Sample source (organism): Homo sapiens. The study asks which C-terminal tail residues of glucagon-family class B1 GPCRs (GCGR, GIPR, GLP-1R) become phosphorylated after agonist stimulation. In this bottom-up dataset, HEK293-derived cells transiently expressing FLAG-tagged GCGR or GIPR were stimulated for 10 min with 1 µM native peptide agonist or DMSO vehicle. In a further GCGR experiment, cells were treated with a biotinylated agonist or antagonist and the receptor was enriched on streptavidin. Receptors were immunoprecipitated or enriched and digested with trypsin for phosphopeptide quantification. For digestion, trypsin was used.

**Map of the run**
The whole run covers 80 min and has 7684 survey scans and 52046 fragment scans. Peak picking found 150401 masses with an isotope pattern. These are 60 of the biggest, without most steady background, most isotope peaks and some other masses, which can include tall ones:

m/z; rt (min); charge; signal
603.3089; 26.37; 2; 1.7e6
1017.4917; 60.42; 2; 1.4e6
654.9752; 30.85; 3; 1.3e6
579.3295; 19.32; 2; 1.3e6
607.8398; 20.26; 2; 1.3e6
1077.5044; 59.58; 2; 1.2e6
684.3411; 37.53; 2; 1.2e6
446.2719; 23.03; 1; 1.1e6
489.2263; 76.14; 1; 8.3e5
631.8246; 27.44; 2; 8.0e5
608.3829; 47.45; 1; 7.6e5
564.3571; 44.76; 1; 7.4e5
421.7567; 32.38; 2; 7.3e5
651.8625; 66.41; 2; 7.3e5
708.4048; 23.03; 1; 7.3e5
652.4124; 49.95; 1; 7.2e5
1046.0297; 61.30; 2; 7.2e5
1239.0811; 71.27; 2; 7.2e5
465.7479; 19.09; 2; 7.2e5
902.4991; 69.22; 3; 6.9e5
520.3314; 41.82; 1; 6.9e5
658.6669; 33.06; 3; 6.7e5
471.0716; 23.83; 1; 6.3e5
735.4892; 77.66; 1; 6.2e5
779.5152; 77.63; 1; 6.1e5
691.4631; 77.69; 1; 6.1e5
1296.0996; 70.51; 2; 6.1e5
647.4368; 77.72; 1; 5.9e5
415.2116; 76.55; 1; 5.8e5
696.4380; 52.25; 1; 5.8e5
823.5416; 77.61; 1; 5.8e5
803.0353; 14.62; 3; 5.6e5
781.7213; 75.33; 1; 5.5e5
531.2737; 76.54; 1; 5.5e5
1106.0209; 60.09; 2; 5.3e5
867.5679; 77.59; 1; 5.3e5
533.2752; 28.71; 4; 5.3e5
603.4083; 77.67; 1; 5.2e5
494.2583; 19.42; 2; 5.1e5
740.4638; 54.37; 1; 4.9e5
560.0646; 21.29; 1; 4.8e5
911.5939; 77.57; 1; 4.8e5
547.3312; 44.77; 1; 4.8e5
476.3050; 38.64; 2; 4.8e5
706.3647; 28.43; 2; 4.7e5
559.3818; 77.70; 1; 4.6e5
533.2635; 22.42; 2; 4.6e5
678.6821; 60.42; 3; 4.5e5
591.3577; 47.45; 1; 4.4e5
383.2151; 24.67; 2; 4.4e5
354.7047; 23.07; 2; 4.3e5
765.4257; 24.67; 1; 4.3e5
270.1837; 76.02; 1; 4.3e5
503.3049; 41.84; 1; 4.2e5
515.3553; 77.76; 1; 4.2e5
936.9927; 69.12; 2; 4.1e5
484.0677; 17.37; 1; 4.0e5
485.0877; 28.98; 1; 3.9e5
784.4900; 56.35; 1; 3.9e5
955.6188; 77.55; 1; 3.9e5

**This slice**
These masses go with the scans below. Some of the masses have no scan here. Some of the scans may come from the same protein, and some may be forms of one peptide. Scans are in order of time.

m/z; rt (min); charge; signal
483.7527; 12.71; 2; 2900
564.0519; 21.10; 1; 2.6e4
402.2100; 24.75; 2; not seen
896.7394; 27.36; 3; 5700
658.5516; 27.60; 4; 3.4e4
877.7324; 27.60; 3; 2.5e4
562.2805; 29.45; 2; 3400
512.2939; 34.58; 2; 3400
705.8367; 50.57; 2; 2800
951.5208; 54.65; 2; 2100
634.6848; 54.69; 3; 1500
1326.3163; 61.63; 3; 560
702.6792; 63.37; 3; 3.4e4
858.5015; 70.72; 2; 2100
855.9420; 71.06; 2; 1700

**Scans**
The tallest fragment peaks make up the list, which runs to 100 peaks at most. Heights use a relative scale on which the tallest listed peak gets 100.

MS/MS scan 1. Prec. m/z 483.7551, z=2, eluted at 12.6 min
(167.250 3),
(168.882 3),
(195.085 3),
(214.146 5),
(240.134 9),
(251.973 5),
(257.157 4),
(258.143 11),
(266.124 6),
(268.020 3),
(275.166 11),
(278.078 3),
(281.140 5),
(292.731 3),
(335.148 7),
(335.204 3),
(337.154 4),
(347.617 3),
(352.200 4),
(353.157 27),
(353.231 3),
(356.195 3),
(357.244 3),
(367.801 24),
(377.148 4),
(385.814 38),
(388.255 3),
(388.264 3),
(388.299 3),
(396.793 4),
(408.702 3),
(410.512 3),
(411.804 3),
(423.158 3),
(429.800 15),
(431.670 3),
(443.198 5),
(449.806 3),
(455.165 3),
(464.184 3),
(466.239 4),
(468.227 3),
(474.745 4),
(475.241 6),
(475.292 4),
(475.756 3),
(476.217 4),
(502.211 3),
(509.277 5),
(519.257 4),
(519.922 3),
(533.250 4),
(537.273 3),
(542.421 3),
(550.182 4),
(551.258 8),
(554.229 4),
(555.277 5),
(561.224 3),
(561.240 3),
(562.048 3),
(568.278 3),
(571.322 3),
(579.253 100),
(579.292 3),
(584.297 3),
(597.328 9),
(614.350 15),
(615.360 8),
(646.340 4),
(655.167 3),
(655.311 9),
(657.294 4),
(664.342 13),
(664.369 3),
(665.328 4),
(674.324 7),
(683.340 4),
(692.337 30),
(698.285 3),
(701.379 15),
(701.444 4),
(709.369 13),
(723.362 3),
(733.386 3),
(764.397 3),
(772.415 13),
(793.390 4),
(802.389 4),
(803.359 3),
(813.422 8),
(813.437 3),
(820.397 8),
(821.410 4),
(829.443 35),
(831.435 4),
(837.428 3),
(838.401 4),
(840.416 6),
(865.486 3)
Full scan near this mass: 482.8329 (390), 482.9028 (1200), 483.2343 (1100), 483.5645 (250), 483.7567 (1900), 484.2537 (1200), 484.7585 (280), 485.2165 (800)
Marked peaks: b2 at 195.085; y2-NH3 at 258.143; b3 at 266.124; b4-H2O at 335.148; b4 at 353.157; y3 at 388.255; precursor-H2O^2 at 474.745; precursor-NH3^2 at 475.241; a6 at 551.258; b6-H2O at 561.240; b6 at 579.253; y5-NH3 at 597.328; y5 at 614.350; a7 at 664.342; b7-H2O at 674.324; b7 at 692.337; y6 at 701.379; y7 at 772.415; b8-H2O at 802.389; b8-NH3 at 803.359; b8 at 820.397; y8 at 829.443
Leading candidate: HGASPELQK
Certainty: confident

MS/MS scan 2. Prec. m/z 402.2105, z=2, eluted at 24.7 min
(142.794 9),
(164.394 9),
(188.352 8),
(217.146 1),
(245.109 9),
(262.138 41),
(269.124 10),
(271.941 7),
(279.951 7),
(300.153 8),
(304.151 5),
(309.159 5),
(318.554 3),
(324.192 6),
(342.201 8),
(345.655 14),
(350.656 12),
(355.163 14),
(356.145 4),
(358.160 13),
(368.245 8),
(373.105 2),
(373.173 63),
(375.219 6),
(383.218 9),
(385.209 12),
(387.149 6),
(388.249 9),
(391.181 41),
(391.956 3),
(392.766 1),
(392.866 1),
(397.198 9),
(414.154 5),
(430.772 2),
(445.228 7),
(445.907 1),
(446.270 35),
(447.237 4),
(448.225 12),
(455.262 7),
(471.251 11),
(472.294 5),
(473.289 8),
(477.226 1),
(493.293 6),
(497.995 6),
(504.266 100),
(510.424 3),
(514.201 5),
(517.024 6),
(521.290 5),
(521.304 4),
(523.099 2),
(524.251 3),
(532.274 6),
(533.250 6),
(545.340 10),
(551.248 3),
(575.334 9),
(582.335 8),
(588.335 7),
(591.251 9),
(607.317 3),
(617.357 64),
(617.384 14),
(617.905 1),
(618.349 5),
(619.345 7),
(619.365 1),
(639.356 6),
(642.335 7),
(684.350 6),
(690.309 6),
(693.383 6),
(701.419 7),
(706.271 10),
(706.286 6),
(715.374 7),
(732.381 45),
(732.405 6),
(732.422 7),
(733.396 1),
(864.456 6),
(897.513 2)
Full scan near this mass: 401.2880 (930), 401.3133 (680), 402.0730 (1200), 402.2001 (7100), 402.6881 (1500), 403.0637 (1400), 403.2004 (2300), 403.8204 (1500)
Marked peaks: y2-NH3 at 245.109; y2 at 262.138; b3 at 300.153; internal-DIL at 342.201; internal-LED at 358.160; y3-H2O at 373.173; y3 at 391.181; y4 at 504.266; y5 at 617.357; y6 at 732.381
Leading candidate: ADILEDK
Certainty: confident

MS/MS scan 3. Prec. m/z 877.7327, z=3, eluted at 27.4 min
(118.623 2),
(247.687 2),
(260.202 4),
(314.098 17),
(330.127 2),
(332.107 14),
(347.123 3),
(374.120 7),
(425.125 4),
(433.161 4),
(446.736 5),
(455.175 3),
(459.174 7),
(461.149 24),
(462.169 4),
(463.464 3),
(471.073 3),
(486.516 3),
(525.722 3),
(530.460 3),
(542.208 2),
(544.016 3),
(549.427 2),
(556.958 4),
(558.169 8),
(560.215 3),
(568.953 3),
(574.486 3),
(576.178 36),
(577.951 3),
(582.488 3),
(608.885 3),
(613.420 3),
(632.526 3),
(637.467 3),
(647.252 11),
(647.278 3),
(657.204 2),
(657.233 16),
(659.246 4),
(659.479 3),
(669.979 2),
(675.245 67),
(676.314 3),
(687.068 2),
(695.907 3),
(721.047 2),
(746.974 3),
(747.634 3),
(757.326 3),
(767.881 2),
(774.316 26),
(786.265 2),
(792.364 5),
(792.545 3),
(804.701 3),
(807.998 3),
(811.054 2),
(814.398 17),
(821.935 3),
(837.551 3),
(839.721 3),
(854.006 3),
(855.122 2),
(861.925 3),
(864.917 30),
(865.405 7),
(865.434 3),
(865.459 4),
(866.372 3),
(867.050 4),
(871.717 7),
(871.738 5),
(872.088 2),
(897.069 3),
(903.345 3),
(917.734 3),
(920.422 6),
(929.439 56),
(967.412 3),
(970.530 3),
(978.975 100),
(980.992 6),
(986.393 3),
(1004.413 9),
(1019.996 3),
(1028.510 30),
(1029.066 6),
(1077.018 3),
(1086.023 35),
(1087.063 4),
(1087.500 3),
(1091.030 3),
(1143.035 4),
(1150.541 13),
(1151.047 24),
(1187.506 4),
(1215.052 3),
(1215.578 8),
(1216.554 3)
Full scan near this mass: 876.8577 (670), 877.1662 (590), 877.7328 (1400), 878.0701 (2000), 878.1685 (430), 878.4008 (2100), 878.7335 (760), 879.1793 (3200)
Marked peaks: b3-H2O at 314.098; b3 at 332.107; internal-EED at 374.120; y7^2 at 446.736; b4 at 461.149; b5-H2O at 558.169; b5 at 576.178; a6 at 647.252; b6-H2O at 657.233; b6 at 675.245; b7 at 774.316; y14^2 at 814.398; y15^2 at 864.917; precursor-H2O^3 at 871.738; b8 at 903.345; y16-H2O^2 at 920.422; y16^2 at 929.439; y17^2 at 978.975; b9-H2O at 986.393; b9 at 1004.413; y18-NH3^2 at 1019.996; y18^2 at 1028.510; y19-H2O^2 at 1077.018; y19^2 at 1086.023; y20^2 at 1150.541; y20^2+i at 1151.047; y21^2 at 1215.052
Leading candidate: DSEEDVVETPAVSHDEHTHQEIK
Certainty: probable

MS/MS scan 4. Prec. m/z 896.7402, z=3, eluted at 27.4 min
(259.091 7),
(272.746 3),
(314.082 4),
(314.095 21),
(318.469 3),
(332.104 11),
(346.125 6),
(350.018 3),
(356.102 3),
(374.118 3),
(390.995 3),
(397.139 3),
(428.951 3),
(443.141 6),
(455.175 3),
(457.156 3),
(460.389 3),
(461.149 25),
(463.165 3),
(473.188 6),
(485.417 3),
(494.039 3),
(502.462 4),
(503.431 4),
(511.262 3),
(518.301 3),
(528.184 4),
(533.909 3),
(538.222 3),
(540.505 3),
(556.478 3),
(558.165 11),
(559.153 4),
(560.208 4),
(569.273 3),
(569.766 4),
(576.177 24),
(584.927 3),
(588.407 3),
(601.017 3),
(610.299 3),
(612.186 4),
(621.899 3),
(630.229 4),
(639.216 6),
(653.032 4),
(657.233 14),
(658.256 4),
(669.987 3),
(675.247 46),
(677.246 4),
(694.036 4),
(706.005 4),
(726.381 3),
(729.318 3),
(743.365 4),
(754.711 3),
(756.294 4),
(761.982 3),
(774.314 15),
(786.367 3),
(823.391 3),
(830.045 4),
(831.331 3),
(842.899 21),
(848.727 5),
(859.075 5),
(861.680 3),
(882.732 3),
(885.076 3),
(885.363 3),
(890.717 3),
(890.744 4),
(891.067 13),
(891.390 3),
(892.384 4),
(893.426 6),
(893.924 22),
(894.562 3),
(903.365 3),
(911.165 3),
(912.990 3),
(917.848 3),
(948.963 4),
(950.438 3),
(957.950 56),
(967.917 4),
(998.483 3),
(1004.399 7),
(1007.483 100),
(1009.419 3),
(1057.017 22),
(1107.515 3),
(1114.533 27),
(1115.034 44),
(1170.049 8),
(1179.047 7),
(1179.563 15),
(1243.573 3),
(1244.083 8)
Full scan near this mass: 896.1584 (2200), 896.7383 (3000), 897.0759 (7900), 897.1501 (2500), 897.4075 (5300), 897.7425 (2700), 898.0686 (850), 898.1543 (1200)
Marked peaks: internal-EE at 259.091; b3-H2O at 314.095; b3 at 332.104; internal-SEE at 346.125; internal-EED at 374.118; b4-H2O at 443.141; b4 at 461.149; internal-EEDV at 473.188; y8^2 at 511.262; b5-H2O at 558.165; b5 at 576.177; b6-H2O at 657.233; b6 at 675.247; b7-H2O at 756.294; b7 at 774.314; y20^3 at 786.367; y14^2 at 842.899; precursor-H2O^3 at 890.744; precursor-NH3^3 at 891.067; y15^2 at 893.426; b8 at 903.365; y16^2 at 957.950; y17-H2O^2 at 998.483; b9 at 1004.399; y17^2 at 1007.483; y18^2 at 1057.017; y19^2 at 1114.533; y19^2+i at 1115.034; y20-H2O^2 at 1170.049; y20^2 at 1179.047; y21^2 at 1243.573; y21^2+i at 1244.083
Leading candidate: DSEEDVVETPAVSH(+57.02)DEHTHQEIK
Certainty: unlikely
Next best: DSEEDVVETPAVSHDEHTH(+57.02)QEIK [unlikely]; DSEEDVVETPAVSHDEH(+57.02)THQEIK [unlikely]

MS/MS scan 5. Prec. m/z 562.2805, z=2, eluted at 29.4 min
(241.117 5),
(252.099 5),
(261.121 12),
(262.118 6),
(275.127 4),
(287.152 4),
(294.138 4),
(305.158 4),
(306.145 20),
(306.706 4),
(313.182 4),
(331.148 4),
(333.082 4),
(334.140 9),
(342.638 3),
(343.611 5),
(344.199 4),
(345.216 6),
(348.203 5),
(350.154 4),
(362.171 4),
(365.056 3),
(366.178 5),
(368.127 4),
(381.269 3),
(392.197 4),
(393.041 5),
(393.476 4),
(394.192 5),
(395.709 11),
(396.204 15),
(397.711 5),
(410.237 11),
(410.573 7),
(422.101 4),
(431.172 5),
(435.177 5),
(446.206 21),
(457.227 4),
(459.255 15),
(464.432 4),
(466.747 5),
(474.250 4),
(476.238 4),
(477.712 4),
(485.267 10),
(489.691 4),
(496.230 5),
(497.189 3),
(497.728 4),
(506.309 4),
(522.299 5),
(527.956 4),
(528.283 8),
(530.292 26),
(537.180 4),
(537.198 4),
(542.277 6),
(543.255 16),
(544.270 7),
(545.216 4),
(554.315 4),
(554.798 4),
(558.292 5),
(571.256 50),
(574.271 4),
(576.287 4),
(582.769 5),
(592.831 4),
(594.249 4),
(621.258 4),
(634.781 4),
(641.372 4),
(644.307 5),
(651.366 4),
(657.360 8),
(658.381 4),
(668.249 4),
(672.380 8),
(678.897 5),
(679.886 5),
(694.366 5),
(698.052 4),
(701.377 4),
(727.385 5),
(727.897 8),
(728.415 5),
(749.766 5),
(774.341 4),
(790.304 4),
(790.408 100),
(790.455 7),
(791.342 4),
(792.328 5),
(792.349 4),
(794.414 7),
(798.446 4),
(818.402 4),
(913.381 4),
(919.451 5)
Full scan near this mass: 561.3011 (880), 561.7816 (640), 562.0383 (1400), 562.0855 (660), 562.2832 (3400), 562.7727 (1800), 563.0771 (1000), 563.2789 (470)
Marked peaks: a2 at 306.145; b2 at 334.140; y3 at 345.216; y7^2 at 395.709; internal-PYAN at 446.206; y4 at 459.255; y5 at 530.292; internal-PYANP at 543.255; b4 at 594.249; internal-PYANPT at 644.307; y7 at 790.408; y8 at 919.451
Leading candidate: (+57.02)-FEPYANPTK
Certainty: probable

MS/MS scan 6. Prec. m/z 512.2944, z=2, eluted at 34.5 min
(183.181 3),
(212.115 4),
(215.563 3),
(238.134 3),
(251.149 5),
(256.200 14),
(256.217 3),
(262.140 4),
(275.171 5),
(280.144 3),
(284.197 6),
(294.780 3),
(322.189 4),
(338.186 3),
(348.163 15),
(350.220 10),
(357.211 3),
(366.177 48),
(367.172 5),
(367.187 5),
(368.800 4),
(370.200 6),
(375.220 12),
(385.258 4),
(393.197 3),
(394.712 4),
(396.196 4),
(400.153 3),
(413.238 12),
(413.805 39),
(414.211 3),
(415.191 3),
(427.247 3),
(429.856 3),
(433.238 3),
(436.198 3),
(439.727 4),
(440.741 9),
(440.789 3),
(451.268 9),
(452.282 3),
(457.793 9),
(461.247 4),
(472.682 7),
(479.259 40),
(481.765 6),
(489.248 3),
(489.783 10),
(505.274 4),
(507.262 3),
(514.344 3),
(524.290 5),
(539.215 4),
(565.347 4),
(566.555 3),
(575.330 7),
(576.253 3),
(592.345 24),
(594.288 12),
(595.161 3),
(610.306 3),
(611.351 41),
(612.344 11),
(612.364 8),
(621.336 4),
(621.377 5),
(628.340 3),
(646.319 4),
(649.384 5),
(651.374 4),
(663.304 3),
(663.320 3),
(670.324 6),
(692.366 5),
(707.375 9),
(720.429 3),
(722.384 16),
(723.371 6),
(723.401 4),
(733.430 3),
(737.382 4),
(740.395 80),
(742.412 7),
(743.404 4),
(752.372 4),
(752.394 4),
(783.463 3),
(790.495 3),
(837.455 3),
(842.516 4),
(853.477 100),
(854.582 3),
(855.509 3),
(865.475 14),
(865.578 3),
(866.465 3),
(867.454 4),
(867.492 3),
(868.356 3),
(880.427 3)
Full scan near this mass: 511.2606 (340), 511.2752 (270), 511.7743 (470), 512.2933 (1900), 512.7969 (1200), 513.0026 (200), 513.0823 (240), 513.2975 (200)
Marked peaks: a2 at 256.200; y2 at 262.140; b2 at 284.197; internal-VHI at 350.220; y3-H2O at 357.211; internal-EVH at 366.177; y3 at 375.220; b3 at 413.238; y7^2 at 427.247; internal-LEVH at 479.259; y5 at 611.351; y6-H2O at 722.384; y6-NH3 at 723.371; y6 at 740.395; y7 at 853.477
Leading candidate: (+57.02)-ILEVHIDK
Certainty: likely

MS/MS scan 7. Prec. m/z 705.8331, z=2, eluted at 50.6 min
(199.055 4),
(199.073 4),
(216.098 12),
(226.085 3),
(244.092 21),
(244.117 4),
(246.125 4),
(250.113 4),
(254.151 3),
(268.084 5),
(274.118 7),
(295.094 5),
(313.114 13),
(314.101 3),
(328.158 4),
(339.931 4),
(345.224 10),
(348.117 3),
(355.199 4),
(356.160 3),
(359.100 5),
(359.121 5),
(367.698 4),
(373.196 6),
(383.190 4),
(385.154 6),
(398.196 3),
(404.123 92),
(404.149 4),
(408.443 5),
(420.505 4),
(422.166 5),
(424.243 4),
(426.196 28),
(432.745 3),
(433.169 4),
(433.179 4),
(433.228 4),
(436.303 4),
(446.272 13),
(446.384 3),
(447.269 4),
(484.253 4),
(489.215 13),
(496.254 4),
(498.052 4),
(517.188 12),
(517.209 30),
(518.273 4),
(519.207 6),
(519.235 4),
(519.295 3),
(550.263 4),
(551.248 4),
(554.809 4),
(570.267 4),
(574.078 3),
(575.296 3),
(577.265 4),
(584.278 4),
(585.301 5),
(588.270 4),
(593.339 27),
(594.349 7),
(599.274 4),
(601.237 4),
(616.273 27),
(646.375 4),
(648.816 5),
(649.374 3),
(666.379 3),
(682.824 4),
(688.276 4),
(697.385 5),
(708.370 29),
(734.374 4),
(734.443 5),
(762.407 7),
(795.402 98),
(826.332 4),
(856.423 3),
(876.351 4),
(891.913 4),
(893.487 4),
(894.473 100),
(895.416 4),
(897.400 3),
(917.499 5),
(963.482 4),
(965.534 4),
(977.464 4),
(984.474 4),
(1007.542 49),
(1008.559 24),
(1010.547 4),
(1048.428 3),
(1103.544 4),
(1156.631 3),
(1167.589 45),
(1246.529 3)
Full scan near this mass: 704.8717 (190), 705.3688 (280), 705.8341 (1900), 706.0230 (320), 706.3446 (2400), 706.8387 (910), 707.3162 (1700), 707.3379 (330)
Marked peaks: a2 at 216.098; b2-H2O at 226.085; b2 at 244.092; y3 at 345.224; y7^2 at 398.196; b3 at 404.123; y4 at 446.272; a4 at 489.215; b4 at 517.209; y10-H2O^2 at 575.296; y5 at 593.339; b5 at 616.273; y11^2 at 648.816; y6 at 708.370; y7 at 795.402; y8 at 894.473; y9 at 1007.542; b9-H2O at 1048.428; y10 at 1167.589
Leading candidate: (+57.02)-GEC(+57.02)IVSDFTIGR
Certainty: probable

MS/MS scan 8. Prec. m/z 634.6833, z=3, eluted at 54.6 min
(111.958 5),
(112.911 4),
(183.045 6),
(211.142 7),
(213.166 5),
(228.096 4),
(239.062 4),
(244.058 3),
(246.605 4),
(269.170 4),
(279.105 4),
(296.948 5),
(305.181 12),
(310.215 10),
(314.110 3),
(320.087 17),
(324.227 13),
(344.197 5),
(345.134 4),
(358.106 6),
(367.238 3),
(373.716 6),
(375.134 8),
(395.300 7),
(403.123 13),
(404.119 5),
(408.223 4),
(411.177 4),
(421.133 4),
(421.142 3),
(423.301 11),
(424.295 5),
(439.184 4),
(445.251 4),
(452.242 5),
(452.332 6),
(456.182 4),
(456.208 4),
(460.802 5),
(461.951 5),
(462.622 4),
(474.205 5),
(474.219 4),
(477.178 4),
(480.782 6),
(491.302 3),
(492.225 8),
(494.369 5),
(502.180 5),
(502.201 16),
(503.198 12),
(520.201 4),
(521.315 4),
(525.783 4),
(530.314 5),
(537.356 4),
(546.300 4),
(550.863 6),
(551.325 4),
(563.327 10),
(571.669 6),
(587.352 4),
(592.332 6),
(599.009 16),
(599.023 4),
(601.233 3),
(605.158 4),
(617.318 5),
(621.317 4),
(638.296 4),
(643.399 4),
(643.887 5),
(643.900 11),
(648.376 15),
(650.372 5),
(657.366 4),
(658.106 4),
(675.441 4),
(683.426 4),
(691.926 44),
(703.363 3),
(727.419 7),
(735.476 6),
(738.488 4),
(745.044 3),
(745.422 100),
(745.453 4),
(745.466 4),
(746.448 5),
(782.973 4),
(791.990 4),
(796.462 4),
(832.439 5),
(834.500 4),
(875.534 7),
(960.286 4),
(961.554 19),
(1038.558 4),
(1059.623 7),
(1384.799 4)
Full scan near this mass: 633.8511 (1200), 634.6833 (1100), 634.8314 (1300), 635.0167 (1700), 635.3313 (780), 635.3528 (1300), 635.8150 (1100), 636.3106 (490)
Marked peaks: y3 at 305.181; internal-VPI at 310.215; b2 at 320.087; internal-PIL at 324.227; internal-PVF at 344.197; b3-H2O at 403.123; b3 at 421.142; internal-VPIL at 423.301; y4 at 452.242; b4-CH4SO at 456.208; y9^2 at 480.782; b4-H2O at 502.201; b4 at 520.201; y10-H2O^2 at 521.315; y10^2 at 530.314; y5 at 551.325; y12^2 at 643.399; y6 at 648.376; y13^2 at 691.926; y7-H2O at 727.419; y7 at 745.422; y15-H2O^2 at 782.973; y15^2 at 791.990; y10 at 1059.623
Leading candidate: (+57.02)-DM(+15.99)TVPILVSKPPVFTGK
Certainty: probable
Next best: D(+57.02)M(+15.99)TVPILVSKPPVFTGK [unlikely]

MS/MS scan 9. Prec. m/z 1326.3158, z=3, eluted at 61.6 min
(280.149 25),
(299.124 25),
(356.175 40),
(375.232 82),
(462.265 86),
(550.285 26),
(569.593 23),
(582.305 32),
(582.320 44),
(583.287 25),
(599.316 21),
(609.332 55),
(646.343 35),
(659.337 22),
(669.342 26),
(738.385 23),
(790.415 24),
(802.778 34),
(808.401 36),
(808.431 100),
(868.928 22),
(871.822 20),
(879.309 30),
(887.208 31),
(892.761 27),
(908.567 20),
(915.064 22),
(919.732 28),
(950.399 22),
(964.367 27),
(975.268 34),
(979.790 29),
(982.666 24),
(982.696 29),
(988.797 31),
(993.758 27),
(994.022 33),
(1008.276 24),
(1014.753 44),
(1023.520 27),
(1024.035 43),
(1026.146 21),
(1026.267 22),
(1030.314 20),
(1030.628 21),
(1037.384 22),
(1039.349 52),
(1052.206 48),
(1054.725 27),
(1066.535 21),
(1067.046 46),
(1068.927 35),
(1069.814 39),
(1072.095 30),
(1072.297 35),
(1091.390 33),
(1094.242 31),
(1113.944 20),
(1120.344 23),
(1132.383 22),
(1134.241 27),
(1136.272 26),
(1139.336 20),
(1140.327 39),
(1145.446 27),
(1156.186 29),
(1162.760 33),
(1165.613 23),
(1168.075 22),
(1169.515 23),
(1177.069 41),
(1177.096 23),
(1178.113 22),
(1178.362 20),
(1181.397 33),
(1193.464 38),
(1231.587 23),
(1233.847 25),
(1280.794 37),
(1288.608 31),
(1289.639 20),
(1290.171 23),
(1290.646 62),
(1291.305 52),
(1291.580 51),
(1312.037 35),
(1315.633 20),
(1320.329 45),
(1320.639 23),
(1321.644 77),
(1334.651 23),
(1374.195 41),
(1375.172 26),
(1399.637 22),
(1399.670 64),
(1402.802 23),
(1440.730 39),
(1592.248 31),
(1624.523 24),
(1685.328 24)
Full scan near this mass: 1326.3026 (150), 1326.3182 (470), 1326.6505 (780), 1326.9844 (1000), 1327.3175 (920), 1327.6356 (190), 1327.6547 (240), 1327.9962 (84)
Marked peaks: y3 at 375.232; y4 at 462.265; y10^2 at 582.305; b5 at 599.316; y5 at 609.332; y11^2 at 646.343; y7-H2O at 790.415; y7 at 808.431; y18^2 at 1066.535; y18^2+i at 1067.046; y20-NH3^2 at 1168.075; b11 at 1231.587; y22^2 at 1289.639; precursor-H2O^3 at 1320.329; precursor-NH3^3 at 1320.639; b13 at 1399.670
Leading candidate: (+57.02)-QSVNISLSGC(+57.02)QPAPEGYSPTLQWQQQQVAQFSTVR
Certainty: possible

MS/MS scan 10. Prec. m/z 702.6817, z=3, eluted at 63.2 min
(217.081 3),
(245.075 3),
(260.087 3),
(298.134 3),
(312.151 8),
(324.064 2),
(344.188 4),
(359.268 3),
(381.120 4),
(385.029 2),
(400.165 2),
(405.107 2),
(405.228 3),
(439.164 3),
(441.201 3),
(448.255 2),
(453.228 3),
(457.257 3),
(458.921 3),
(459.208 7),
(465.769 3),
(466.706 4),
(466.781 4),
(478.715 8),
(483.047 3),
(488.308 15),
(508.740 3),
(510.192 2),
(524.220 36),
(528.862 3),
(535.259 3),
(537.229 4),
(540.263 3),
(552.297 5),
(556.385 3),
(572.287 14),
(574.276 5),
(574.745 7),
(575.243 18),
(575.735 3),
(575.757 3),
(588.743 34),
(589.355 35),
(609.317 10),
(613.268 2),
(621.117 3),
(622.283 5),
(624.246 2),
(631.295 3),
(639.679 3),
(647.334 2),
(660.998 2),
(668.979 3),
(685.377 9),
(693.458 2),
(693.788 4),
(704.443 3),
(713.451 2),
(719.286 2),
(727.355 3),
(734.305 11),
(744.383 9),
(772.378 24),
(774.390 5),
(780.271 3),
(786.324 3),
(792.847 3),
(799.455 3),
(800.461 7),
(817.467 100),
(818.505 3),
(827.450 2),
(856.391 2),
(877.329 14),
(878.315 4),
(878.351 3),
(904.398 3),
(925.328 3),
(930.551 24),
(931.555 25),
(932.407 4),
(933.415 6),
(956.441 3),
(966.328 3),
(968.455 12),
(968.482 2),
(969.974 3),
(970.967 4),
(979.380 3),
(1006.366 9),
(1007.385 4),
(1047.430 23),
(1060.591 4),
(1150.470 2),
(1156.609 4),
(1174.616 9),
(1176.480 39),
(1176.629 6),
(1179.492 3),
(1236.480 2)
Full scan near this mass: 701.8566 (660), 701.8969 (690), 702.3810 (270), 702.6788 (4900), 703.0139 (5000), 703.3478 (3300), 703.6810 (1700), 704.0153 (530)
Marked peaks: internal-DE-CO at 217.081; internal-DE at 245.075; y3 at 359.268; internal-GYC(+57.02) at 381.120; internal-C(+57.02)DE at 405.107; b3 at 405.228; y8-NH3^2 at 457.257; internal-DLTE at 459.208; b7^2 at 466.706; y4 at 488.308; b8^2 at 524.220; b4 at 552.297; b9^2 at 588.743; y5 at 589.355; b5 at 609.317; b11-H2O^2 at 693.788; a6 at 744.383; b6 at 772.378; y7-H2O at 799.455; y7 at 817.467; y8 at 930.551; y8+i at 931.555; b7 at 932.407; y16^2 at 968.455; b8 at 1047.430; y10-H2O at 1156.609; y10 at 1174.616; b9 at 1176.480
Leading candidate: (+57.02)-IPHFGYC(+57.02)DEIDLTELVK
Certainty: likely
Next best: IPH(+57.02)FGYC(+57.02)DEIDLTELVK [unlikely]

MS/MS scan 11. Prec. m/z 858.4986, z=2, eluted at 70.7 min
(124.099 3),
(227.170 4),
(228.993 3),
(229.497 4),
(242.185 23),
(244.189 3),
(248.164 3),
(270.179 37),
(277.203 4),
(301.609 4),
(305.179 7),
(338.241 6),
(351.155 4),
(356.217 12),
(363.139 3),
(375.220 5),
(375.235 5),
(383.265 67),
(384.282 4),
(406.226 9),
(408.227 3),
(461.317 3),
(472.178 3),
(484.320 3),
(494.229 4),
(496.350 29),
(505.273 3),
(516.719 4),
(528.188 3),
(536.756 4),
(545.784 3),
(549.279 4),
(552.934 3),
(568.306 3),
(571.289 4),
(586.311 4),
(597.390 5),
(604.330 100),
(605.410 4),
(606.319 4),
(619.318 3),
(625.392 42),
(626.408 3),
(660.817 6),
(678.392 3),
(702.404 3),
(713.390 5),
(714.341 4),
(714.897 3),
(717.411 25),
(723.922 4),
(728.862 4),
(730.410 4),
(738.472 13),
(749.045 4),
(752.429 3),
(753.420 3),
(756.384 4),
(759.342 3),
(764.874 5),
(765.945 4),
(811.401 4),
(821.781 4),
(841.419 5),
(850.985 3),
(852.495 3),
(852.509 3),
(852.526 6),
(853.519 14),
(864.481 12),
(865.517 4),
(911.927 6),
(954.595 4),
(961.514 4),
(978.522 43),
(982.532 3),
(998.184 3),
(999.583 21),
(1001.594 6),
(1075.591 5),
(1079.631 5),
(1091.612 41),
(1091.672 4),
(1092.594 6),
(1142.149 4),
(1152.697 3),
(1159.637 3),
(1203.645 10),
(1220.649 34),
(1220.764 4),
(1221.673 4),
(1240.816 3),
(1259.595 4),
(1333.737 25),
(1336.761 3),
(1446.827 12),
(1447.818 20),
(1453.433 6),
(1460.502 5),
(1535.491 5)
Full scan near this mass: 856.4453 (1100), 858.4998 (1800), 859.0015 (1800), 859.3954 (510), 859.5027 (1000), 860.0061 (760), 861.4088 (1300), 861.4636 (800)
Marked peaks: a2 at 242.185; y2 at 248.164; b2 at 270.179; y3 at 305.179; internal-LLE at 356.217; b3 at 383.265; y4 at 406.226; b4 at 496.350; y6-H2O at 586.311; y6 at 604.330; b5 at 625.392; y13-H2O^2 at 714.897; y7 at 717.411; y13^2 at 723.922; b6 at 738.472; b7 at 852.526; y8 at 864.481; y9-NH3 at 961.514; y9 at 978.522; b8 at 999.583; y10 at 1091.612; y11-NH3 at 1203.645; y11 at 1220.649; y12 at 1333.737; y13 at 1446.827; y13+i at 1447.818
Leading candidate: (+57.02)-LVLLELNFLPTTGTK
Certainty: likely

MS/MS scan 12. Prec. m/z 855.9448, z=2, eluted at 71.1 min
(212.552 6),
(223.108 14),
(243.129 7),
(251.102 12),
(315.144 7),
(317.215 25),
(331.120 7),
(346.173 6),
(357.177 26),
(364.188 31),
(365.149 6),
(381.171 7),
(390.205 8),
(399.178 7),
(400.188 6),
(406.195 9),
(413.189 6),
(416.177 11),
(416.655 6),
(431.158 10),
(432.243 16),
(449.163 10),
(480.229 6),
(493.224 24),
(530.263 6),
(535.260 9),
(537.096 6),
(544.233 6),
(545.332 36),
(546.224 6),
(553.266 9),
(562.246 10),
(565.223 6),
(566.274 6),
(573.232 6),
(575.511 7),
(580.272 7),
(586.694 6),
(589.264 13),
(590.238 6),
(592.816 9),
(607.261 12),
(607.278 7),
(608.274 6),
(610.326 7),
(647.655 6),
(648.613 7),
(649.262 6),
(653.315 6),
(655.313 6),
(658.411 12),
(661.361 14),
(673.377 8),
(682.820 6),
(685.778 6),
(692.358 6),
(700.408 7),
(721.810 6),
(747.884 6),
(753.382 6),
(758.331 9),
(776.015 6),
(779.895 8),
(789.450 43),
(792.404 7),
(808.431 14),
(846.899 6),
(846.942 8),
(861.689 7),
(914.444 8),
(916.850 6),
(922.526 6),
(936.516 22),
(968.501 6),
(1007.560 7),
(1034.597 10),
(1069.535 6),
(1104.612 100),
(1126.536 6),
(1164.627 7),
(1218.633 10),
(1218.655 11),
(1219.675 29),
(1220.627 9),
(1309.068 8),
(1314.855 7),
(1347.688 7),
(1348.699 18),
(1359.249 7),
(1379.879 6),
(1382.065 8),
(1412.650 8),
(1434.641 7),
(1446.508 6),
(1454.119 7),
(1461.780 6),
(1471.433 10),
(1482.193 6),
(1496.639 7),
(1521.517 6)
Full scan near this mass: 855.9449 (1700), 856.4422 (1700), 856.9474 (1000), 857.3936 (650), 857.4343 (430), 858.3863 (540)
Marked peaks: a2 at 223.108; b2 at 251.102; y2 at 317.215; b3-H2O at 346.173; internal-LEN at 357.177; b3 at 364.188; internal-YLE at 406.195; y3 at 432.243; b4 at 493.224; y4 at 545.332; b5-H2O at 589.264; b5-NH3 at 590.238; b5 at 607.278; y5 at 658.411; internal-PAFMLL at 673.377; b7-NH3 at 758.331; y6 at 789.450; precursor-H2O^2 at 846.942; y7 at 936.516; y8 at 1007.560; y9 at 1104.612; y10 at 1218.655; y11 at 1347.688
Leading candidate: SYLENPAFMLLDLK(+57.02)
Certainty: possible
Next best: SYLENPAFMLLD(+57.02)LK [unlikely]

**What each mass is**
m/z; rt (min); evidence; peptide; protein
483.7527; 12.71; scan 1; HGASPELQK; PEX11B
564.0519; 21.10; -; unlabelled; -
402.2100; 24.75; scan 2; ADILEDK; HNRNPM
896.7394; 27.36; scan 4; DSEEDVVETPAVSH(+57.02)DEHTHQEIK (only a guess); DBT, if the peptide is right
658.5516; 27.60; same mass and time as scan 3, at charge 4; DSEEDVVETPAVSHDEHTHQEIK; DBT
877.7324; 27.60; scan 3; DSEEDVVETPAVSHDEHTHQEIK; DBT
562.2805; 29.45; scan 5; (+57.02)-FEPYANPTK; HNRNPM
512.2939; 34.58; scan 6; (+57.02)-ILEVHIDK (uncertain); DNAJA1, if the peptide is right
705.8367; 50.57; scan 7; (+57.02)-GEC(+57.02)IVSDFTIGR; NUP98
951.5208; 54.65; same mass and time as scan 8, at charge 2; (+57.02)-DM(+15.99)TVPILVSKPPVFTGK (site uncertain); DBT
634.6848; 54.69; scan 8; (+57.02)-DM(+15.99)TVPILVSKPPVFTGK (site uncertain); DBT
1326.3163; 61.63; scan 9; (+57.02)-QSVNISLSGC(+57.02)QPAPEGYSPTLQWQQQQVAQFSTVR (only a guess); GEMIN2, if the peptide is right
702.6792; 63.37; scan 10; (+57.02)-IPHFGYC(+57.02)DEIDLTELVK (uncertain); DBT, if the peptide is right
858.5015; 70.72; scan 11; (+57.02)-LVLLELNFLPTTGTK (uncertain); PSMD8, if the peptide is right
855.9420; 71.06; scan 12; SYLENPAFMLLDLK(+57.02) (only a guess); DBT, if the peptide is right

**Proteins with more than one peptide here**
- Scans 2 and 5: 2 peptides of Heterogeneous nuclear ribonucleoprotein M (HNRNPM, P52272). These scans cover residues 61-69 and 233-239 of its 730 residues.
- Scans 3 and 8: 2 peptides of Lipoamide acyltransferase component of branched-chain alpha-keto acid dehydrogenase complex, mitochondrial (DBT, P11182). These scans cover residues 145-167 and 234-250 of its 482 residues. Scans 4, 10 and 12 may belong here too.